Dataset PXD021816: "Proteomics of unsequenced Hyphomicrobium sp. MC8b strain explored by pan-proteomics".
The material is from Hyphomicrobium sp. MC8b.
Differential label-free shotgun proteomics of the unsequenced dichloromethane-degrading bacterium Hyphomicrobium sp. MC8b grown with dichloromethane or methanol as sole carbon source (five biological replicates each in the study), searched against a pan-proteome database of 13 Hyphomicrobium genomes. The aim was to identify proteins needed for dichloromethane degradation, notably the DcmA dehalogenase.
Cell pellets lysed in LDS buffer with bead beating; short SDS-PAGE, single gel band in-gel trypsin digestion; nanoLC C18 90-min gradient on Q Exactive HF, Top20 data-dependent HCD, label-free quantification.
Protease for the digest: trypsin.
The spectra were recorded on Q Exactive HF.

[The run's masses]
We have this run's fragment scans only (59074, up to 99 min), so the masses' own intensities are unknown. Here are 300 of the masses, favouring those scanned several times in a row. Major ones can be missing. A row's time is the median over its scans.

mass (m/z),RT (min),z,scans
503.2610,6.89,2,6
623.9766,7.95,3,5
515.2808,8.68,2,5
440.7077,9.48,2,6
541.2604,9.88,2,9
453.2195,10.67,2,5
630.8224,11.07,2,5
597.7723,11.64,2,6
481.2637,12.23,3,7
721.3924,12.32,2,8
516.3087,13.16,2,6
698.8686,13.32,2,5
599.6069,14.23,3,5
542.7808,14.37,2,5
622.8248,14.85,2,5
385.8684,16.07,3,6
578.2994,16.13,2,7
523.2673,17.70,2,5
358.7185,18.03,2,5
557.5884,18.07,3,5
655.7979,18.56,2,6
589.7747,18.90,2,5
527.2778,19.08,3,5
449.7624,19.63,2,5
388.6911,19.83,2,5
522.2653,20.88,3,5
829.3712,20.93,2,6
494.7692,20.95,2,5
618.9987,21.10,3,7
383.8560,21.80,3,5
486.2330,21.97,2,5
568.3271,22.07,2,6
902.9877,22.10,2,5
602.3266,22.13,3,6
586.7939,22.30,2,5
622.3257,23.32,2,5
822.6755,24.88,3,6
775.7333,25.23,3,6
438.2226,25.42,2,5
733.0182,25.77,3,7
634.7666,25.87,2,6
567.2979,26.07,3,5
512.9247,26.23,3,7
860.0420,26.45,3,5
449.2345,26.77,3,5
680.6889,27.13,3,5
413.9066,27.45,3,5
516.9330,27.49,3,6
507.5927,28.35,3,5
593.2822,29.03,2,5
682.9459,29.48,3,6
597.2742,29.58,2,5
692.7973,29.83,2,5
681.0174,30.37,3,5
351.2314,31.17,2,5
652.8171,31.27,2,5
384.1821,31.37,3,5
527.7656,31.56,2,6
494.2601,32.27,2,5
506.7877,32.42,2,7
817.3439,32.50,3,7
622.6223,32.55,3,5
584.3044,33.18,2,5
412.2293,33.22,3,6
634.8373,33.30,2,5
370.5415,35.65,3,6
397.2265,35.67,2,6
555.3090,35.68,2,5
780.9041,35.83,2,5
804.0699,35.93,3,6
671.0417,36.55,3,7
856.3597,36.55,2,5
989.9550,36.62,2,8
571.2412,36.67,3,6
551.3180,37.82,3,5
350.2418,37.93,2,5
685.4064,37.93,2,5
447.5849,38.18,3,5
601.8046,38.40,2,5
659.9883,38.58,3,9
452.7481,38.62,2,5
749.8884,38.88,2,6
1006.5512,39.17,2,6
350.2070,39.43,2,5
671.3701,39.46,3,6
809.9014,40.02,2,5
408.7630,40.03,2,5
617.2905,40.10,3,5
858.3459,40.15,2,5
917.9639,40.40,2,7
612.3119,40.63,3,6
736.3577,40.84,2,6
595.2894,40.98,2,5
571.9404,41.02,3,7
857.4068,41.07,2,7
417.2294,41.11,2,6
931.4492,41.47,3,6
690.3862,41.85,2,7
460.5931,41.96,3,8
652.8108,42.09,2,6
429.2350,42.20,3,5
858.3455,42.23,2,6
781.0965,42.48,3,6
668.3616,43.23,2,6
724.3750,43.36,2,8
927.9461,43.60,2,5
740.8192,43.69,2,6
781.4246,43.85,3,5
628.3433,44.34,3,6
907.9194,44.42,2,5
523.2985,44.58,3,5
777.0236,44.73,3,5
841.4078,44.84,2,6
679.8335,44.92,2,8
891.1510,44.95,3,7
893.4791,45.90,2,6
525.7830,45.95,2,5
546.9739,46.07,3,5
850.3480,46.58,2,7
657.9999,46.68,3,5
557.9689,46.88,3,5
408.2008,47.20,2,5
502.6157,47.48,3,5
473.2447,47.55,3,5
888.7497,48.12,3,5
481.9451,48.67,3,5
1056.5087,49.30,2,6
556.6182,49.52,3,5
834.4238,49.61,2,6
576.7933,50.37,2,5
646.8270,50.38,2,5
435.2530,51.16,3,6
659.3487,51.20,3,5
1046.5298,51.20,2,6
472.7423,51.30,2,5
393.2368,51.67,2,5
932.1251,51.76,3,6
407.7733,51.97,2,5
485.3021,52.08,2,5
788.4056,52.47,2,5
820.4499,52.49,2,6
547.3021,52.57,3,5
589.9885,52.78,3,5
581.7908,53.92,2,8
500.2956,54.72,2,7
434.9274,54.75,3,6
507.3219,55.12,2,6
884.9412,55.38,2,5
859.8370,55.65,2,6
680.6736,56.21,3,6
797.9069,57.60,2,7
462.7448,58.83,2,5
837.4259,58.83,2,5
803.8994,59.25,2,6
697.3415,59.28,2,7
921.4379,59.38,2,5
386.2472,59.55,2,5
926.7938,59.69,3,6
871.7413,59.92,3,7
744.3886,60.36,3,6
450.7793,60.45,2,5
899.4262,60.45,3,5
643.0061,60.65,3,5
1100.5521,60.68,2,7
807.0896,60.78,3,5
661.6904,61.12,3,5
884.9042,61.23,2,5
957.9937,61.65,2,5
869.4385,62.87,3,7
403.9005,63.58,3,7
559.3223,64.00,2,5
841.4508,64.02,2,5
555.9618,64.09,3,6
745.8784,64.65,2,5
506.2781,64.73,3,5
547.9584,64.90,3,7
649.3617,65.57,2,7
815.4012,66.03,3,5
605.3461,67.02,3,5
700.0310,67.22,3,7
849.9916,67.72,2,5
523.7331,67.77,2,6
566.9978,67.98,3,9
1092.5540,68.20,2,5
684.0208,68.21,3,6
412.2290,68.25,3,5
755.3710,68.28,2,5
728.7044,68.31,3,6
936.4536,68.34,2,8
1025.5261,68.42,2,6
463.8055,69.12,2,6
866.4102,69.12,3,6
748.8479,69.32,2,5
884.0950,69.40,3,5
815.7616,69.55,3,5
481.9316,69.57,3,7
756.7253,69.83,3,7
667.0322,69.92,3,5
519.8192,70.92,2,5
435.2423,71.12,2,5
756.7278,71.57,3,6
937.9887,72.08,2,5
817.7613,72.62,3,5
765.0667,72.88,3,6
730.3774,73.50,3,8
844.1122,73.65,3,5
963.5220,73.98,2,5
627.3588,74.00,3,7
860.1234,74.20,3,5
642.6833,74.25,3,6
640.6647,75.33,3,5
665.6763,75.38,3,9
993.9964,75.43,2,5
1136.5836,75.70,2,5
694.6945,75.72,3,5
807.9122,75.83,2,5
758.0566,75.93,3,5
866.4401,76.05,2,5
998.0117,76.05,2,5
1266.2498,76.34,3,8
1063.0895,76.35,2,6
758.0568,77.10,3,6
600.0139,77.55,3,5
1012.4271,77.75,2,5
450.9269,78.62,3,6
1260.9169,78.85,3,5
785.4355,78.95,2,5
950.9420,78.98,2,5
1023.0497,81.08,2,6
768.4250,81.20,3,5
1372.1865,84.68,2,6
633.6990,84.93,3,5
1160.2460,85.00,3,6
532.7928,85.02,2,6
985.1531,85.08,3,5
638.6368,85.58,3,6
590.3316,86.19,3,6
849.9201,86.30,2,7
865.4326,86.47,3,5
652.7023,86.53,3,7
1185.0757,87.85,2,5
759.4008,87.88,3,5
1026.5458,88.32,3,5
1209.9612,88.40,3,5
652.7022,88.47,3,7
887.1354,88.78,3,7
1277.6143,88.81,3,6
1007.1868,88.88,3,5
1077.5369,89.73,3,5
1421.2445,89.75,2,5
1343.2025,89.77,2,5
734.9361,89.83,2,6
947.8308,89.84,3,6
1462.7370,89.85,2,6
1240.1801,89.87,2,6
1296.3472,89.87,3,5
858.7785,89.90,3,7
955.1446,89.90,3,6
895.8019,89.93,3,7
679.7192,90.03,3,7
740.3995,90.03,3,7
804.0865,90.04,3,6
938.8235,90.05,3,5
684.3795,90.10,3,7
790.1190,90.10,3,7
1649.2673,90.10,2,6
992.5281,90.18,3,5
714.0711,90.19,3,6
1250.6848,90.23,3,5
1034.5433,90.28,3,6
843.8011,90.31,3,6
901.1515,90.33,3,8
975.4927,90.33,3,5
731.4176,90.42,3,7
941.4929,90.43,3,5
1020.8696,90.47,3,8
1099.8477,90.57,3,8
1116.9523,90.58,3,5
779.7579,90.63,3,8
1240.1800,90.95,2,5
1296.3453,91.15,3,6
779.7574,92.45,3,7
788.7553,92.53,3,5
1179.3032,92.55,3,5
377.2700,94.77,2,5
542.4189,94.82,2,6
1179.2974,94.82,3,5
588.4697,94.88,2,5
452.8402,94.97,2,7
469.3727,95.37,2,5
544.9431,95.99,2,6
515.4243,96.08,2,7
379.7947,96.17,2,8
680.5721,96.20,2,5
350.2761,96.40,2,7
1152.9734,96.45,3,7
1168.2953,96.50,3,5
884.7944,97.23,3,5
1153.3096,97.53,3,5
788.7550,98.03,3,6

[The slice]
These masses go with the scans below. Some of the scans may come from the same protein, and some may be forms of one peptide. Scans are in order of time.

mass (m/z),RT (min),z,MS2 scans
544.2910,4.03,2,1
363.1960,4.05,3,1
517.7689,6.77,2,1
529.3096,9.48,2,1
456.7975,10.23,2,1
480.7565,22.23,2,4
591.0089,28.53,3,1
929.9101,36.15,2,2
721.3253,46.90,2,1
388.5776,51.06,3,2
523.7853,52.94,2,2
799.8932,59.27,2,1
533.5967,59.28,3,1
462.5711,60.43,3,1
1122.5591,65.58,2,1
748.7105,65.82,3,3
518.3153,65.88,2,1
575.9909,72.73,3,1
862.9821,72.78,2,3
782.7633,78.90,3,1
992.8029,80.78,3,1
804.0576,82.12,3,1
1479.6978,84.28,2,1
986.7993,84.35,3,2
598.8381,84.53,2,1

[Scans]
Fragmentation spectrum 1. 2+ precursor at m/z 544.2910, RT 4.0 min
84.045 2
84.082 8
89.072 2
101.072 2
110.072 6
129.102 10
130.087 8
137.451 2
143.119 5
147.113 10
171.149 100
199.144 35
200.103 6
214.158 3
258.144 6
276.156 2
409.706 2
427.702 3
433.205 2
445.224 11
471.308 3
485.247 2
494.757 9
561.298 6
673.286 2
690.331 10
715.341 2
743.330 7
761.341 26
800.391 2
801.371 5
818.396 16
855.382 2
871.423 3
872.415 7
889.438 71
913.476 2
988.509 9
Fragment assignments:
a2	171.149
y7	889.438
b2	199.144
y6	818.396
y7++	445.224
y1	147.113
y1-H2O	129.102
y8	988.509
y8++	494.757
Imm-K-NH3	84.082
y1-NH3	130.087
y7-NH3	872.415
internal AQ	200.103
y4	561.298
y2-H2O	258.144
y6-NH3	801.371
y7-H2O	871.423
y6++	409.706
Imm-Q	101.072
y6-H2O	800.391
internal AQER	485.247
y2	276.156
Imm-E-H2O	84.045
Peptide matches:
* VVAQEREEK: 0.99
Protein: a variant or close relative of Transcription termination/antitermination protein NusG (nusG, A0A1I7NDA0, Hyphomicrobium facile)

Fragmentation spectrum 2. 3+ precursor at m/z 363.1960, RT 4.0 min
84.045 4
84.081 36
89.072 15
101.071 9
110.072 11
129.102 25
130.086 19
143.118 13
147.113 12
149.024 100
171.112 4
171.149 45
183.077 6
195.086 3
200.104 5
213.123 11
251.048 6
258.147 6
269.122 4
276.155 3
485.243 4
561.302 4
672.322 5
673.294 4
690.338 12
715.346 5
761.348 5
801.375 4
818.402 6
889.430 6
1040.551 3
The same neutral mass as scan 1, in a different charge state and at about the same time. Shared peaks include scan 1's y1, y2, y4, y6 and y7.
Fragment assignments:
a2	171.149
Imm-K-NH3	84.081
y1-H2O	129.102
y1-NH3	130.086
y5	690.338
y1	147.113
Imm-Q	101.071
y7	889.430
y2-H2O	258.147
y6	818.402
y5-H2O	672.322
y4	561.302
y6-NH3	801.375
Imm-E-H2O	84.045
internal AQER	485.243
y2	276.155
Peptide matches:
* VVAQEREEK: 0.99
Protein: a variant or close relative of Transcription termination/antitermination protein NusG (nusG, A0A1I7NDA0, Hyphomicrobium facile)

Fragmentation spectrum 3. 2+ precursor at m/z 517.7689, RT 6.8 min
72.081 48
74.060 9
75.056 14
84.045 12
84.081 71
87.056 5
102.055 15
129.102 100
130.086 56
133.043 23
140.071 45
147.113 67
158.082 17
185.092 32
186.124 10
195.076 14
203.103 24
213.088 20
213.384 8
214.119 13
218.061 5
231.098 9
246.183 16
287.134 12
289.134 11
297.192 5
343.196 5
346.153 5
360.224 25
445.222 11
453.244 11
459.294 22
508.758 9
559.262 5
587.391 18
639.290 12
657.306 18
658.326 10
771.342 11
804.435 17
Fragment assignments:
y1-H2O	129.102
Imm-K-NH3	84.081
y1	147.113
y1-NH3	130.086
Imm-V	72.081
y3	360.224
a2	203.103
Imm-C(cam)	133.043
y4	459.294
b2-H2O	213.088
y5	587.391
b6-H2O	657.306
y7	804.435
y2	246.183
a1	102.055
internal VN	214.119
Imm-E-H2O	84.045
b7-H2O	771.342
y8++	453.244
internal GC[Carbamidomethyl]KV	445.222
internal C[Carbamidomethyl]K	289.134
internal VN-CO	186.124
parent-H2O++	508.758
Imm-T	74.060
b2	231.098
Imm-N	87.056
internal GC[Carbamidomethyl]	218.061
internal GC[Carbamidomethyl]K	346.153
y3-NH3	343.196
Peptide matches:
* ETGC[Carbamidomethyl]KVNVK: 0.99
Protein: Putative spermidine/putrescine transport system substrate-binding protein (SAMN04488557_2572, A0A1I7NL44, Hyphomicrobium facile)

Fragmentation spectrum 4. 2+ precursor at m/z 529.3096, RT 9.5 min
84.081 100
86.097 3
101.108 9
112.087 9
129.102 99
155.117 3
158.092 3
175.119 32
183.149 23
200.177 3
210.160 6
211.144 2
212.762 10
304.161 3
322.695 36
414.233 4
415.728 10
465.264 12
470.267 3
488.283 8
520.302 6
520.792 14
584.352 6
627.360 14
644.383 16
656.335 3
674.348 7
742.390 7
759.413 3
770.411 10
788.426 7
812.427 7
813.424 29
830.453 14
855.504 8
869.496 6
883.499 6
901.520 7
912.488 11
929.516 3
Fragment assignments:
Imm-K-NH3	84.081
y5++	322.695
y1	175.119
y7-NH3	813.424
y5	644.383
y7	830.453
y5-NH3	627.360
parent-NH3++	520.792
y8++	465.264
y8-NH3	912.488
y7++	415.728
a1	101.108
Imm-R-NH3	112.087
a8	855.504
y6-NH3	742.390
b2-H2O	210.160
b8	883.499
parent-H2O++	520.302
b4	414.233
y2	304.161
y6	759.413
y8	929.516
Imm-L/I	86.097
a2	200.177
y1-NH3	158.092
b2-NH3	211.144
Peptide matches:
* KVADAIRER: 0.99
Protein: Transcription termination/antitermination protein NusG (nusG, A0A1I7NDA0, Hyphomicrobium facile)

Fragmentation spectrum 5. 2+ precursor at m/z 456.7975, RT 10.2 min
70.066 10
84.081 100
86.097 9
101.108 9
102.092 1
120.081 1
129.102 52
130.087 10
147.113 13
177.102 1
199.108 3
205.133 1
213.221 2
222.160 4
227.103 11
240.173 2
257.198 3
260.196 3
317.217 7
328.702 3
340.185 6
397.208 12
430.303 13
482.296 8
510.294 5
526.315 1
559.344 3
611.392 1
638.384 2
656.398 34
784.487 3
Fragment assignments:
Imm-K-NH3	84.081
y1-H2O	129.102
y6	656.398
y1	147.113
y4	430.303
internal PELG	397.208
Imm-P	70.066
y1-NH3	130.087
Imm-L/I	86.097
a1	101.108
y3	317.217
internal PEL	340.185
internal PELGI	510.294
b2	257.198
y7	784.487
y6++	328.702
y2	260.196
y5	559.344
b2-NH3	240.173
y6-H2O	638.384
Peptide matches:
* KKPELGIK: 0.99
Protein: Putative spermidine/putrescine transport system substrate-binding protein (SAMN04488557_2572, A0A1I7NL44, Hyphomicrobium facile)

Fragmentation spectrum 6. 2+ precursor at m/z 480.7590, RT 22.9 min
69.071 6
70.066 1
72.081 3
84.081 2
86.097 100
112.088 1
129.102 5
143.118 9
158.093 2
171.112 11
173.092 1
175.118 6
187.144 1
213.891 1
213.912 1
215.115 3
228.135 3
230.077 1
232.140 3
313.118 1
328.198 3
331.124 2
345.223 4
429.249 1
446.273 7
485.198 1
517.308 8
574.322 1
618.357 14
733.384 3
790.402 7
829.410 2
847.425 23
Fragment assignments:
Imm-L/I	86.097
y9	847.425
y6	618.357
b2	171.112
a2	143.118
y5	517.308
y8	790.402
y4	446.273
y1	175.118
y3	345.223
y2	232.140
y2-NH3	215.115
y3-NH3	328.198
y7	733.384
b3	228.135
y9-H2O	829.410
internal GGDT	331.124
y1-NH3	158.093
internal TA	173.092
internal GGD	230.077
y4-NH3	429.249
Imm-R-NH3	112.088
Peptide matches:
* IGGDTATIGR: 0.99
Protein: Formylmethanofuran dehydrogenase, subunit C (SAMN04488557_3756, A0A1I7NVK4, Hyphomicrobium facile)

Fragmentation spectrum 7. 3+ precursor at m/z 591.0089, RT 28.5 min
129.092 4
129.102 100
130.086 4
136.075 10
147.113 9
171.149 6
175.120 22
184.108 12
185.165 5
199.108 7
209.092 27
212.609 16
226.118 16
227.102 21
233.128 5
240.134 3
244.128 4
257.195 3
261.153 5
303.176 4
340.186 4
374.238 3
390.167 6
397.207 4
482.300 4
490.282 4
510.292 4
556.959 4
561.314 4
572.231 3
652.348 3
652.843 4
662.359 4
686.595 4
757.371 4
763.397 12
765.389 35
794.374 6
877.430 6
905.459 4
Fragment assignments:
b2++	129.102
y6	763.397
Imm-Y	136.075
y1	147.113
y7	877.430
internal PYE	390.167
y2	261.153
internal PELGI	510.292
internal PEL	340.186
y1-NH3	130.086
internal PELG	397.207
y2-NH3	244.128
b2	257.195
y3	374.238
Peptide matches:
* KKPELGIKNPYELNK: 0.90
Protein: Putative spermidine/putrescine transport system substrate-binding protein (SAMN04488557_2572, A0A1I7NL44, Hyphomicrobium facile)

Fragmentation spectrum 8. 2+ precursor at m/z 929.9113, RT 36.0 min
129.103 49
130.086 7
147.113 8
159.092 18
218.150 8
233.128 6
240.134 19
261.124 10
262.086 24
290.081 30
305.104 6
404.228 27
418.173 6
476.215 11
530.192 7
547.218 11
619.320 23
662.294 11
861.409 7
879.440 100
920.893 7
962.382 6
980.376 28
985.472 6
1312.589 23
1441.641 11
Fragment assignments:
y7	879.440
y1-H2O	129.103
b2	290.081
b8	980.376
y3	404.228
a2	262.086
y5	619.320
y11	1312.589
Imm-W	159.092
internal PYSQW	662.294
internal PYSQ	476.215
y12	1441.641
b4	547.218
internal PY	261.124
y2	218.150
y1	147.113
b4-NH3	530.192
y1-NH3	130.086
b3	418.173
internal PY-CO	233.128
Peptide matches:
* C[Carbamidomethyl]EKESSC[Carbamidomethyl]VPYSQWAK: 0.99
Protein: Putative spermidine/putrescine transport system substrate-binding protein (SAMN04488557_2572, A0A1I7NL44, Hyphomicrobium facile)

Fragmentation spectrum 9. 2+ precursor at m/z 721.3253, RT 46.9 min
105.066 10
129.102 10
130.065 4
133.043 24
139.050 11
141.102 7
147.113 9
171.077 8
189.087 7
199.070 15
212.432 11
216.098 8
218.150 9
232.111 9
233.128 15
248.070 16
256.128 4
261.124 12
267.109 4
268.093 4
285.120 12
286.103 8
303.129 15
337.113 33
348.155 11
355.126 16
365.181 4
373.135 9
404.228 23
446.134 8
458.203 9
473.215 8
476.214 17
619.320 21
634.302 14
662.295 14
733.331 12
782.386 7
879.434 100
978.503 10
Relative to scan 8, the neutral mass is about 417.17 Da lighter. Recurring here: scan 8's y1, y2, y3, y5 and y7.
Fragment assignments:
y7	879.434
Imm-C(cam)	133.043
y3	404.228
y5	619.320
internal PYSQ	476.214
b2-H2O	199.070
internal PYSQW	662.295
internal PYSQWA	733.331
internal PYS	348.155
y1-H2O	129.102
y8	978.503
y1	147.113
y2	218.150
b3-H2O	286.103
b4-H2O	446.134
internal SQWA	473.215
y6	782.386
a2	189.087
Peptide matches:
* ESSC[Carbamidomethyl]VPYSQWAK: 0.99
Protein: Putative spermidine/putrescine transport system substrate-binding protein (SAMN04488557_2572, A0A1I7NL44, Hyphomicrobium facile)

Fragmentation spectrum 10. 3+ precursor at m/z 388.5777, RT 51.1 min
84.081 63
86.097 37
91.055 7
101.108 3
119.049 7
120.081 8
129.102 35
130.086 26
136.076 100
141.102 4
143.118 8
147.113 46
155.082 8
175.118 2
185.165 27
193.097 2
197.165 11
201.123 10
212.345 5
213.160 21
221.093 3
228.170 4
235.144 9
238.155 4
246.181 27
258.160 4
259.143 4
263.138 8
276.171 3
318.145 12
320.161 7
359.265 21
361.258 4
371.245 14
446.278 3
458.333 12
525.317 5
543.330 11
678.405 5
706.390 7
Fragment assignments:
Imm-Y	136.076
Imm-K-NH3	84.081
y1	147.113
Imm-L/I	86.097
y1-H2O	129.102
y2	246.181
internal VL-CO	185.165
y1-NH3	130.086
internal VL	213.160
y3	359.265
b3-H2O	371.245
internal PGY	318.145
y4	458.333
b5	543.330
b4-NH3++	235.144
Imm-F	120.081
internal YV	263.138
internal PG	155.082
b6	706.390
internal GYV	320.161
b5-H2O	525.317
b2-H2O	258.160
a3	361.258
y2-H2O	228.170
b2-NH3	259.143
internal GY	221.093
a1	101.108
b2	276.171
internal GY-CO	193.097
Peptide matches:
* KFLPGYVLVK: 0.99
Protein: Transcription termination/antitermination protein NusG (nusG, A0A1I7NDA0, Hyphomicrobium facile)

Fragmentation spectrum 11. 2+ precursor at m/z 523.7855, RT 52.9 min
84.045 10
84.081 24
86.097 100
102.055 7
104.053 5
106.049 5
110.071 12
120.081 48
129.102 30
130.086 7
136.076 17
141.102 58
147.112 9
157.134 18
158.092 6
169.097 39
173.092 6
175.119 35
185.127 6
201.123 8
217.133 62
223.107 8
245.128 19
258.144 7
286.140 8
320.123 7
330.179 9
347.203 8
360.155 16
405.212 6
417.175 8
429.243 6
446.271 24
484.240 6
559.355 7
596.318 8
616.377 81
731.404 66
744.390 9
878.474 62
Fragment assignments:
Imm-L/I	86.097
y6	616.377
y7	731.404
y8	878.474
internal PF-CO	217.133
a2	141.102
Imm-F	120.081
b2	169.097
y1	175.119
y4	446.271
internal PF	245.128
internal PFD	360.155
y3-NH3	330.179
internal VT	201.123
y3	347.203
internal PFDG	417.175
internal DGI	286.140
internal FDG	320.123
y5	559.355
y1-NH3	158.092
y4-NH3	429.243
internal TA	173.092
Peptide matches:
* APFDGIVTAR: 0.99

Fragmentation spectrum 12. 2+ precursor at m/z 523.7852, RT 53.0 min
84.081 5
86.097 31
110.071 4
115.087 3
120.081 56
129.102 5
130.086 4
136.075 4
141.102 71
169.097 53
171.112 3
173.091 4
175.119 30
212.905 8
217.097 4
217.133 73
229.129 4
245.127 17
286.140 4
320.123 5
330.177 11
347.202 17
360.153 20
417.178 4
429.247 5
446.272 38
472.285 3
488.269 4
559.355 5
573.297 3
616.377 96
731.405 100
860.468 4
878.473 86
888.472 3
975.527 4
Same precursor as scan 11 and at about the same time. Recurring here: scan 11's b2, y1, y3, y4, y5, y6, y7 and y8.
Fragment assignments:
y7	731.405
y6	616.377
y8	878.473
internal PF-CO	217.133
a2	141.102
Imm-F	120.081
b2	169.097
y4	446.272
Imm-L/I	86.097
y1	175.119
internal PFD	360.153
internal PF	245.127
y3	347.202
y3-NH3	330.177
y4-NH3	429.247
internal FDG	320.123
y5	559.355
internal DGI	286.140
internal TA	173.091
y2-NH3	229.129
y9	975.527
y8-H2O	860.468
y9++	488.269
internal PFDG	417.178
internal GI	171.112
Peptide matches:
* APFDGIVTAR: 0.99

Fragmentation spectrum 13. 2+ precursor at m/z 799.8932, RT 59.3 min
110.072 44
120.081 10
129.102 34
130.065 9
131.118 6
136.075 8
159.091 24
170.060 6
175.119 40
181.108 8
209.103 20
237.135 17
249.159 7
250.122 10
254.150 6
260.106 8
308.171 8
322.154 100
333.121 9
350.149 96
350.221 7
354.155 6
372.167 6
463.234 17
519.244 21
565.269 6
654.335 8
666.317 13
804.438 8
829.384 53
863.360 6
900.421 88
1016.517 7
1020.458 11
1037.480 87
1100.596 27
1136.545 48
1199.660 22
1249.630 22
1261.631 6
Fragment assignments:
a2	322.154
b2	350.149
y7	900.421
y8	1037.480
y6	829.384
y9	1136.545
Imm-H	110.072
y1	175.119
Imm-W	159.091
y10	1249.630
y8++	519.244
internal HA	209.103
b3	463.234
internal VH	237.135
y5	666.317
y8-NH3	1020.458
Imm-F	120.081
internal VHA	308.171
Imm-Y	136.075
internal HA-CO	181.108
internal IVH	350.221
y4	565.269
internal HAY	372.167
Peptide matches:
* WYIVHAYTNFER: 0.99
Protein: Transcription termination/antitermination protein NusG (nusG, A0A1I7NDA0, Hyphomicrobium facile)

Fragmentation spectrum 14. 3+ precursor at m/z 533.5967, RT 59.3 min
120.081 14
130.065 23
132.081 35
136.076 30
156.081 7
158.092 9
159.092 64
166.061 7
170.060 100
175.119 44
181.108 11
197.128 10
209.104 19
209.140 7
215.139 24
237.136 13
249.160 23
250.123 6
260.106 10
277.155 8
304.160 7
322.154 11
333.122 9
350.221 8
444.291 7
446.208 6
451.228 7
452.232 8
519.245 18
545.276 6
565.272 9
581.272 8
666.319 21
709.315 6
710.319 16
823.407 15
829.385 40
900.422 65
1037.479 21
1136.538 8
The same neutral mass as scan 13, in a different charge state and at about the same time. Shared peaks include scan 13's y1, y4, y5, y6, y7, y8, y8++ and y9.
Fragment assignments:
y7	900.422
Imm-W	159.092
y1	175.119
y6	829.385
Imm-Y	136.076
internal YI-CO	249.160
y8	1037.479
y5	666.319
internal HA	209.104
y8++	519.245
Imm-F	120.081
internal VH	237.136
a2	322.154
internal HA-CO	181.108
y1-NH3	158.092
y4	565.272
y9	1136.538
internal YI	277.155
internal IVH	350.221
y3	451.228
internal VH-CO	209.140
y2	304.160
Peptide matches:
* WYIVHAYTNFER: 0.99
Protein: Transcription termination/antitermination protein NusG (nusG, A0A1I7NDA0, Hyphomicrobium facile)

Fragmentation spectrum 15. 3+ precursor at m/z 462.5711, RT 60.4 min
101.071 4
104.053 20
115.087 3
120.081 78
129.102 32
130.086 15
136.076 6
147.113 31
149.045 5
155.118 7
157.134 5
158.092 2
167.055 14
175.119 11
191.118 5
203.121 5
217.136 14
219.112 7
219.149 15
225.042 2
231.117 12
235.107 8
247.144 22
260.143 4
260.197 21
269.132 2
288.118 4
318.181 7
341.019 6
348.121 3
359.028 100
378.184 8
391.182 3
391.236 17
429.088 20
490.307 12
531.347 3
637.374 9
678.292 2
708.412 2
Fragment assignments:
Imm-F	120.081
y1-H2O	129.102
y1	147.113
y2	260.197
Imm-M	104.053
y3	391.236
y1-NH3	130.086
y4	490.307
y5	637.374
internal FVM	378.184
internal AFV	318.181
internal TDA	288.118
b2	260.143
b3	391.182
internal MTD	348.121
b6	678.292
y6	708.412
Peptide matches:
* MKMTDAAFVMIK: 0.99
Protein: Transcription termination/antitermination protein NusG (nusG, A0A1I7NDA0, Hyphomicrobium facile)

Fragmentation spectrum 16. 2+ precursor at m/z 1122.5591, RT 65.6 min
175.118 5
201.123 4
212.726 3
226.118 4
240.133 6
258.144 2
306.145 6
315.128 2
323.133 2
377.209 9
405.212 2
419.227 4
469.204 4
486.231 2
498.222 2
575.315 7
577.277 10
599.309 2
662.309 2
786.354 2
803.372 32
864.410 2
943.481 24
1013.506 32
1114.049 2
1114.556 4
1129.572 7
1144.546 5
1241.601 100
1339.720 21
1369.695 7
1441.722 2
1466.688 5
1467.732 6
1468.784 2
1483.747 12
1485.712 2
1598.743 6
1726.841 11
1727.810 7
Fragment assignments:
y11	1241.601
y9	1013.506
y7	803.372
y13	1483.747
y16	1726.841
y5	577.277
y12	1369.695
b6	575.315
internal TGF	306.145
y14	1598.743
b3-H2O	240.133
y10	1144.546
y1	175.118
internal TGFL	419.227
b2	201.123
parent-NH3++ M+1	1114.556
b3	258.144
b4	405.212
parent-NH3++	1114.049
internal PEAEA	498.222
Peptide matches:
* VTGFLGADNKPMPIPEAEAMR: 0.99
Protein: Transcription termination/antitermination protein NusG (nusG, A0A1I7NDA0, Hyphomicrobium facile)

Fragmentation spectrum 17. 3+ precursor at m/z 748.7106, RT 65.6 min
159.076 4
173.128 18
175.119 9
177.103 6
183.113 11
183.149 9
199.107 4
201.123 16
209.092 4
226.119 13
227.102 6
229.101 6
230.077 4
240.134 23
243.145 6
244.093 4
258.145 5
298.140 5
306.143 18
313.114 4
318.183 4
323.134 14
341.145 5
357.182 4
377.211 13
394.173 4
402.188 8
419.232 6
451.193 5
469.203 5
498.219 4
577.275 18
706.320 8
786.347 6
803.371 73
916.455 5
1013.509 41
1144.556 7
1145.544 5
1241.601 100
The same neutral mass as scan 16, at another charge and at about the same time. The peaks in common include scan 16's b2, b3, y1, y5, y7, y9, y10 and y11.
Fragment assignments:
y11	1241.601
y7	803.371
y9	1013.509
b3-H2O	240.134
y5	577.275
a2	173.128
internal TGF	306.143
b2	201.123
b2-H2O	183.113
y1	175.119
y6	706.320
y7++	402.188
y10	1144.556
internal PM	229.101
internal NK	243.145
y7-NH3	786.347
internal PE	227.102
internal TGFL	419.232
internal PEA	298.140
b3	258.145
y8	916.455
internal PEAEA	498.219
internal PE-H2O	209.092
internal GFL	318.183
internal GAD	244.093
internal TG	159.076
internal DN	230.077
internal PE-CO	199.107
Peptide matches:
* VTGFLGADNKPMPIPEAEAMR: 0.99
Protein: Transcription termination/antitermination protein NusG (nusG, A0A1I7NDA0, Hyphomicrobium facile)

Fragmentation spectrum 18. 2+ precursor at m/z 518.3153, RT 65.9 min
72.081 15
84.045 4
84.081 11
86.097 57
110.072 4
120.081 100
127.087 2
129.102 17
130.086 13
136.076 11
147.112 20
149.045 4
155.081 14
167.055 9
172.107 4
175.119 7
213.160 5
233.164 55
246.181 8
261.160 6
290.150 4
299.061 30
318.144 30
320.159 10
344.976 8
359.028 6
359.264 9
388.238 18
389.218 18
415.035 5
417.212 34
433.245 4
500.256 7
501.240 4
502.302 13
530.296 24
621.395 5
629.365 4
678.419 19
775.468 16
Relative to scan 10, the neutral mass is about 128.10 Da lighter. The peaks in common include that scan's y1, y2 and y3.
Fragment assignments:
Imm-F	120.081
Imm-L/I	86.097
a2	233.164
internal PGYV	417.212
internal PGY	318.144
internal PGYVL	530.296
y1	147.112
y6	678.419
y7++	388.238
y1-H2O	129.102
y7	775.468
Imm-V	72.081
internal PG	155.081
y1-NH3	130.086
Imm-Y	136.076
Imm-K-NH3	84.081
internal GYV	320.159
y3	359.264
y2	246.181
b2	261.160
y5	621.395
internal VL	213.160
internal PGYVLV	629.365
internal GYVL	433.245
internal PG-CO	127.087
Peptide matches:
* FLPGYVLVK: 0.99
Protein: Transcription termination/antitermination protein NusG (nusG, A0A1I7NDA0, Hyphomicrobium facile)

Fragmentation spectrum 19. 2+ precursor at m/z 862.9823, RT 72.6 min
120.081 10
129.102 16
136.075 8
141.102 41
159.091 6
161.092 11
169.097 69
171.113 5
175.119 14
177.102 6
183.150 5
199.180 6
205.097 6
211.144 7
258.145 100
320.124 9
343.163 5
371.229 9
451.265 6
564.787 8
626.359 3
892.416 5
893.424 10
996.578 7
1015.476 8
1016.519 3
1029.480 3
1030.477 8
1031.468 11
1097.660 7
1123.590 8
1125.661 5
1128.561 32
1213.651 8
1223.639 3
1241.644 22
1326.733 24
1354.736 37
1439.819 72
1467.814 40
Fragment assignments:
y3	258.145
a15	1439.819
internal PA	169.097
internal PA-CO	141.102
b15	1467.814
b14	1354.736
b12	1128.561
a14	1326.733
b13	1241.644
y2	161.092
y4	371.229
b12++	564.787
a13	1213.651
y10	996.578
internal LP	211.144
internal LP-CO	183.150
b2	171.113
b4	343.163
b13-H2O	1223.639
Peptide matches:
* IGGDTATIGRGEILLPAA: 0.90
Protein: Formylmethanofuran dehydrogenase, subunit C (SAMN04488557_3756, A0A1I7NVK4, Hyphomicrobium facile)

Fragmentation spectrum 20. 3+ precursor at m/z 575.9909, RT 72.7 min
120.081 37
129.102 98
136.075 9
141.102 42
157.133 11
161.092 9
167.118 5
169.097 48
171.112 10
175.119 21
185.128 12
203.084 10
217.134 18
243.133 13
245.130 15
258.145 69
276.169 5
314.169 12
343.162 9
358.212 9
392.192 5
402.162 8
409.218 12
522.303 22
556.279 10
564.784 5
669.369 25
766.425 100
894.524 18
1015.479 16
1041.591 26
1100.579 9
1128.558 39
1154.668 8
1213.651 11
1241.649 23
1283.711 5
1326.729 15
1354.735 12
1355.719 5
Fragment assignments:
y3	258.145
b12	1128.558
b13	1241.649
a14	1326.729
b14	1354.735
a13	1213.651
b12-NH3++	556.279
b2	171.112
y2	161.092
b4	343.162
b12++	564.784
Peptide matches:
* IGGDTATIGRGEILLPAA as its M+1 isotope: 0.90
Protein: Formylmethanofuran dehydrogenase, subunit C (SAMN04488557_3756, A0A1I7NVK4, Hyphomicrobium facile)

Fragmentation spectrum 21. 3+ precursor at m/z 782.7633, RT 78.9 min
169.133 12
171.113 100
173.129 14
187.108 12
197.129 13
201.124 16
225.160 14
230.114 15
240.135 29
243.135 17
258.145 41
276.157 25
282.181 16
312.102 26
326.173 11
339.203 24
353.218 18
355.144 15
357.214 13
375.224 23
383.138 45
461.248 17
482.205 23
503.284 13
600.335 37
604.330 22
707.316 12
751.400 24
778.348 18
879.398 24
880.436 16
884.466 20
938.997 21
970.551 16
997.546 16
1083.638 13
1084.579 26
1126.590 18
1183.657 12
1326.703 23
Fragment assignments:
b2	171.113
y2-H2O	258.145
y2	276.157
y6	751.400
b4-H2O	339.203
y3	375.224
y5	604.330
y16++	938.997
y7	880.436
b4	357.214
y4	503.284
internal PVE	326.173
Peptide matches:
* VAVSIFGRPTPVELEFTQVEK: 0.90
Protein: Transcription termination/antitermination protein NusG (nusG, A0A1I7NDA0, Hyphomicrobium facile)

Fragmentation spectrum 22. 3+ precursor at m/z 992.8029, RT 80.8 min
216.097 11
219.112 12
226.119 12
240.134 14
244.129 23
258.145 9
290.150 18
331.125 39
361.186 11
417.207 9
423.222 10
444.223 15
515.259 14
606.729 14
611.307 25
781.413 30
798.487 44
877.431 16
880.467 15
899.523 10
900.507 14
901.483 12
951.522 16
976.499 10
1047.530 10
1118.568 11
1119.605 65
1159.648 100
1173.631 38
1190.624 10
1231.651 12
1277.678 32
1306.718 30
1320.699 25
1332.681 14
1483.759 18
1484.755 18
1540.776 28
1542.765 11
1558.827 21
Fragment assignments:
b3	244.129
y9	877.431
b3-H2O	226.119
y10	976.499
Peptide matches:
* TAATSDEM[Oxidation]VTLMNQGGFDLVTASGDASLR as its M+2 isotope: 0.30
* TAATSDEMVTLM[Oxidation]NQGGFDLVTASGDASLR as its M+2 isotope: 0.25
Same sequence; the site is what is uncertain.
Protein: Putative spermidine/putrescine transport system substrate-binding protein (SAMN04488557_2572, A0A1I7NL44, Hyphomicrobium facile), if the peptide is right

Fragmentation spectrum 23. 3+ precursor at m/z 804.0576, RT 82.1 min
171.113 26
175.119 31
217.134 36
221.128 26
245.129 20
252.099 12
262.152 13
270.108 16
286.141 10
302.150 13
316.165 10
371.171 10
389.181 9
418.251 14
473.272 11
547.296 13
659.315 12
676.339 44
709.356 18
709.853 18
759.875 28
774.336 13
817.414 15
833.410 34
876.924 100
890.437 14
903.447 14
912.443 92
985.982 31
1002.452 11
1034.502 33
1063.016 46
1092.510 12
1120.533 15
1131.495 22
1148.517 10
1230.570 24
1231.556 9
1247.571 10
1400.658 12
Fragment assignments:
y15++	876.924
y16++	912.443
y19++	1063.016
y5	676.339
y14++	833.410
y18++	1034.502
y17++	985.982
y1	175.119
y13++	759.875
b2	171.113
y10-NH3	1230.570
y9-NH3	1131.495
y2-NH3	245.129
y12++ M+1	709.853
y12++	709.356
internal DGP	270.108
y20++	1120.533
y16-H2O++	903.447
y7	890.437
y3	418.251
y6-NH3	774.336
internal GPF	302.150
y4	547.296
y2	262.152
y5-NH3	659.315
y12-NH3	1400.658
y8-NH3	1002.452
internal PFA	316.165
y9	1148.517
b3	286.141
Peptide matches:
* VADGPFASFTGIVEEVDEERSR: 0.99
Protein: Transcription termination/antitermination protein NusG (nusG, A0A1I7NDA0, Hyphomicrobium facile)

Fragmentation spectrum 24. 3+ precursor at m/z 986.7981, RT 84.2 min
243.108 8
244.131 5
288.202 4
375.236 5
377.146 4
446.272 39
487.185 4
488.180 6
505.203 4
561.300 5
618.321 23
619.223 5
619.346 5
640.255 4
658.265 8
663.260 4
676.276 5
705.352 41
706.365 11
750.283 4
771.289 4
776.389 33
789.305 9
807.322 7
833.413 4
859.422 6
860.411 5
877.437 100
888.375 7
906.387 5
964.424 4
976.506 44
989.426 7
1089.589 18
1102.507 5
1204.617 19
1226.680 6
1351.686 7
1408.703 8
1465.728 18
Fragment assignments:
y9	877.437
y10	976.506
y7	705.352
y4	446.272
y8	776.389
y6	618.321
y12	1204.617
y11	1089.589
y15	1465.728
b8-H2O	789.305
internal NQ	243.108
b7-H2O	658.265
y14	1408.703
b9-H2O	888.375
b10-H2O	989.426
b8	807.322
y13	1351.686
y9-H2O	859.422
b11-H2O	1102.507
b9	906.387
y9-NH3	860.411
y3	375.236
y5	561.300
b7	676.276
b3	244.131
y2	288.202
internal GGFD	377.146
Peptide matches:
* TAATSDEMVTLMNQGGFDLVTASGDASLR: 0.99
Protein: Putative spermidine/putrescine transport system substrate-binding protein (SAMN04488557_2572, A0A1I7NL44, Hyphomicrobium facile)

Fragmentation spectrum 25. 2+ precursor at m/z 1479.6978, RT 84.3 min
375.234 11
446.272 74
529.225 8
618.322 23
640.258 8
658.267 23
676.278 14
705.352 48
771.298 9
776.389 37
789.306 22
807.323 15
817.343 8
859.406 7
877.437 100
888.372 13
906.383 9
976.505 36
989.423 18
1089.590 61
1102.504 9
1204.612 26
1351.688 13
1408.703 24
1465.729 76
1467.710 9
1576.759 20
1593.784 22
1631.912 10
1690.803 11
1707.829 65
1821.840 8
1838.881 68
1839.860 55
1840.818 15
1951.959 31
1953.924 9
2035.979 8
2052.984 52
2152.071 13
Same neutral mass as scan 24, at another charge and at about the same time. Recurring here: that scan's y8, y9, y10, y11, y12, y13, y14 and y15.
Fragment assignments:
y9	877.437
y15	1465.729
y4	446.272
y18	1838.881
y17	1707.829
y11	1089.590
y20	2052.984
y7	705.352
y8	776.389
y10	976.505
y19	1951.959
y12	1204.612
y14	1408.703
y6	618.322
b7-H2O	658.267
y16	1593.784
b8-H2O	789.306
y16-NH3	1576.759
b10-H2O	989.423
b8	807.323
b7	676.278
y13	1351.688
y21	2152.071
b9-H2O	888.372
y17-NH3	1690.803
y3	375.234
b9	906.383
b11-H2O	1102.504
y18-NH3	1821.840
b6-H2O	529.225
y20-NH3	2035.979
Peptide matches:
* TAATSDEMVTLMNQGGFDLVTASGDASLR: 0.99
Protein: Putative spermidine/putrescine transport system substrate-binding protein (SAMN04488557_2572, A0A1I7NL44, Hyphomicrobium facile)

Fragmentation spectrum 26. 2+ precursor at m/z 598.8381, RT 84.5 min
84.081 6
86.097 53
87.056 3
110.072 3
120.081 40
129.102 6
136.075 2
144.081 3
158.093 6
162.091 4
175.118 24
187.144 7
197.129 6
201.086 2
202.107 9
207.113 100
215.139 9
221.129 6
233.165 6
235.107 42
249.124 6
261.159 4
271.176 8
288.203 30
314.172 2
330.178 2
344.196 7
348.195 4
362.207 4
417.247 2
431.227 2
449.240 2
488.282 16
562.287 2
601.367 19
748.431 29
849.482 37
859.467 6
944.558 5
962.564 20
Fragment assignments:
internal SF-CO	207.113
Imm-L/I	86.097
internal SF	235.107
Imm-F	120.081
y2	288.203
y6	748.431
y1	175.118
y5	601.367
y4	488.282
y2-NH3	271.176
b3-H2O	344.196
b2	249.124
internal FL-CO	233.165
a2	221.129
y1-NH3	158.093
b3	362.207
internal FL	261.159
internal IAE	314.172
b4-H2O	431.227
y3	417.247
b4	449.240
internal AE	201.086
Peptide matches:
* TFLSFIAEIR: 0.99
Protein: ABC transporter ATP-binding protein (HYPDE_37183, N0B7W8, Hyphomicrobium denitrificans)

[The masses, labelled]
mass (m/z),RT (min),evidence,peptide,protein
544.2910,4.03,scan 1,VVAQEREEK,a variant or close relative of nusG
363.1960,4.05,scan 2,VVAQEREEK,a variant or close relative of nusG
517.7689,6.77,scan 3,ETGC[Carbamidomethyl]KVNVK,Putative spermidine/putrescine transport system substrate-binding protein (A0A1I7NL44)
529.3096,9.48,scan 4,KVADAIRER,nusG
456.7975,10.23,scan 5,KKPELGIK,Putative spermidine/putrescine transport system substrate-binding protein (A0A1I7NL44)
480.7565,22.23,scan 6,IGGDTATIGR,"Formylmethanofuran dehydrogenase, subunit C (A0A1I7NVK4)"
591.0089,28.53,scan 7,KKPELGIKNPYELNK,Putative spermidine/putrescine transport system substrate-binding protein (A0A1I7NL44)
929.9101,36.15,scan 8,C[Carbamidomethyl]EKESSC[Carbamidomethyl]VPYSQWAK,Putative spermidine/putrescine transport system substrate-binding protein (A0A1I7NL44)
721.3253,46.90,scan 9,ESSC[Carbamidomethyl]VPYSQWAK,Putative spermidine/putrescine transport system substrate-binding protein (A0A1I7NL44)
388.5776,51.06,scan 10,KFLPGYVLVK,nusG
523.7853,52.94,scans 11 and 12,APFDGIVTAR,-
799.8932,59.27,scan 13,WYIVHAYTNFER,nusG
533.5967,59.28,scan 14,WYIVHAYTNFER,nusG
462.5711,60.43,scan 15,MKMTDAAFVMIK,nusG
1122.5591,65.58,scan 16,VTGFLGADNKPMPIPEAEAMR,nusG
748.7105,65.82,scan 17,VTGFLGADNKPMPIPEAEAMR,nusG
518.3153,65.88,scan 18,FLPGYVLVK,nusG
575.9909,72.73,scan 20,IGGDTATIGRGEILLPAA as its M+1 isotope,"Formylmethanofuran dehydrogenase, subunit C (A0A1I7NVK4)"
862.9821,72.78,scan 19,IGGDTATIGRGEILLPAA,"Formylmethanofuran dehydrogenase, subunit C (A0A1I7NVK4)"
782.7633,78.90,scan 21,VAVSIFGRPTPVELEFTQVEK,nusG
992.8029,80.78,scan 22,TAATSDEM[Oxidation]VTLMNQGGFDLVTASGDASLR as its M+2 isotope (only a guess),"Putative spermidine/putrescine transport system substrate-binding protein (A0A1I7NL44), if the peptide is right"
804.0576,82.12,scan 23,VADGPFASFTGIVEEVDEERSR,nusG
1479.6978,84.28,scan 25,TAATSDEMVTLMNQGGFDLVTASGDASLR,Putative spermidine/putrescine transport system substrate-binding protein (A0A1I7NL44)
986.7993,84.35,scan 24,TAATSDEMVTLMNQGGFDLVTASGDASLR,Putative spermidine/putrescine transport system substrate-binding protein (A0A1I7NL44)
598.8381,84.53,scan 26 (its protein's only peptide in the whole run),TFLSFIAEIR,ABC transporter ATP-binding protein (N0B7W8) (rests on one peptide)

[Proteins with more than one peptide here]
- Scans 1, 2, 4, 10, 13, 14, 15, 16, 17, 18, 21 and 23: 9 peptides of Transcription termination/antitermination protein NusG (nusG, A0A1I7NDA0, Hyphomicrobium facile) or of its close relatives.
- Scans 3, 5, 7, 8, 9, 24 and 25: 6 peptides of Putative spermidine/putrescine transport system substrate-binding protein (SAMN04488557_2572, A0A1I7NL44, Hyphomicrobium facile). These scans cover residues 64-101, 202-216 and 362-376 of its 384 residues. Scan 22 may belong here too.
- Scans 6, 19 and 20: 2 peptides of Formylmethanofuran dehydrogenase, subunit C (SAMN04488557_3756, A0A1I7NVK4, Hyphomicrobium facile). These scans cover residues 253-270 of its 270 residues.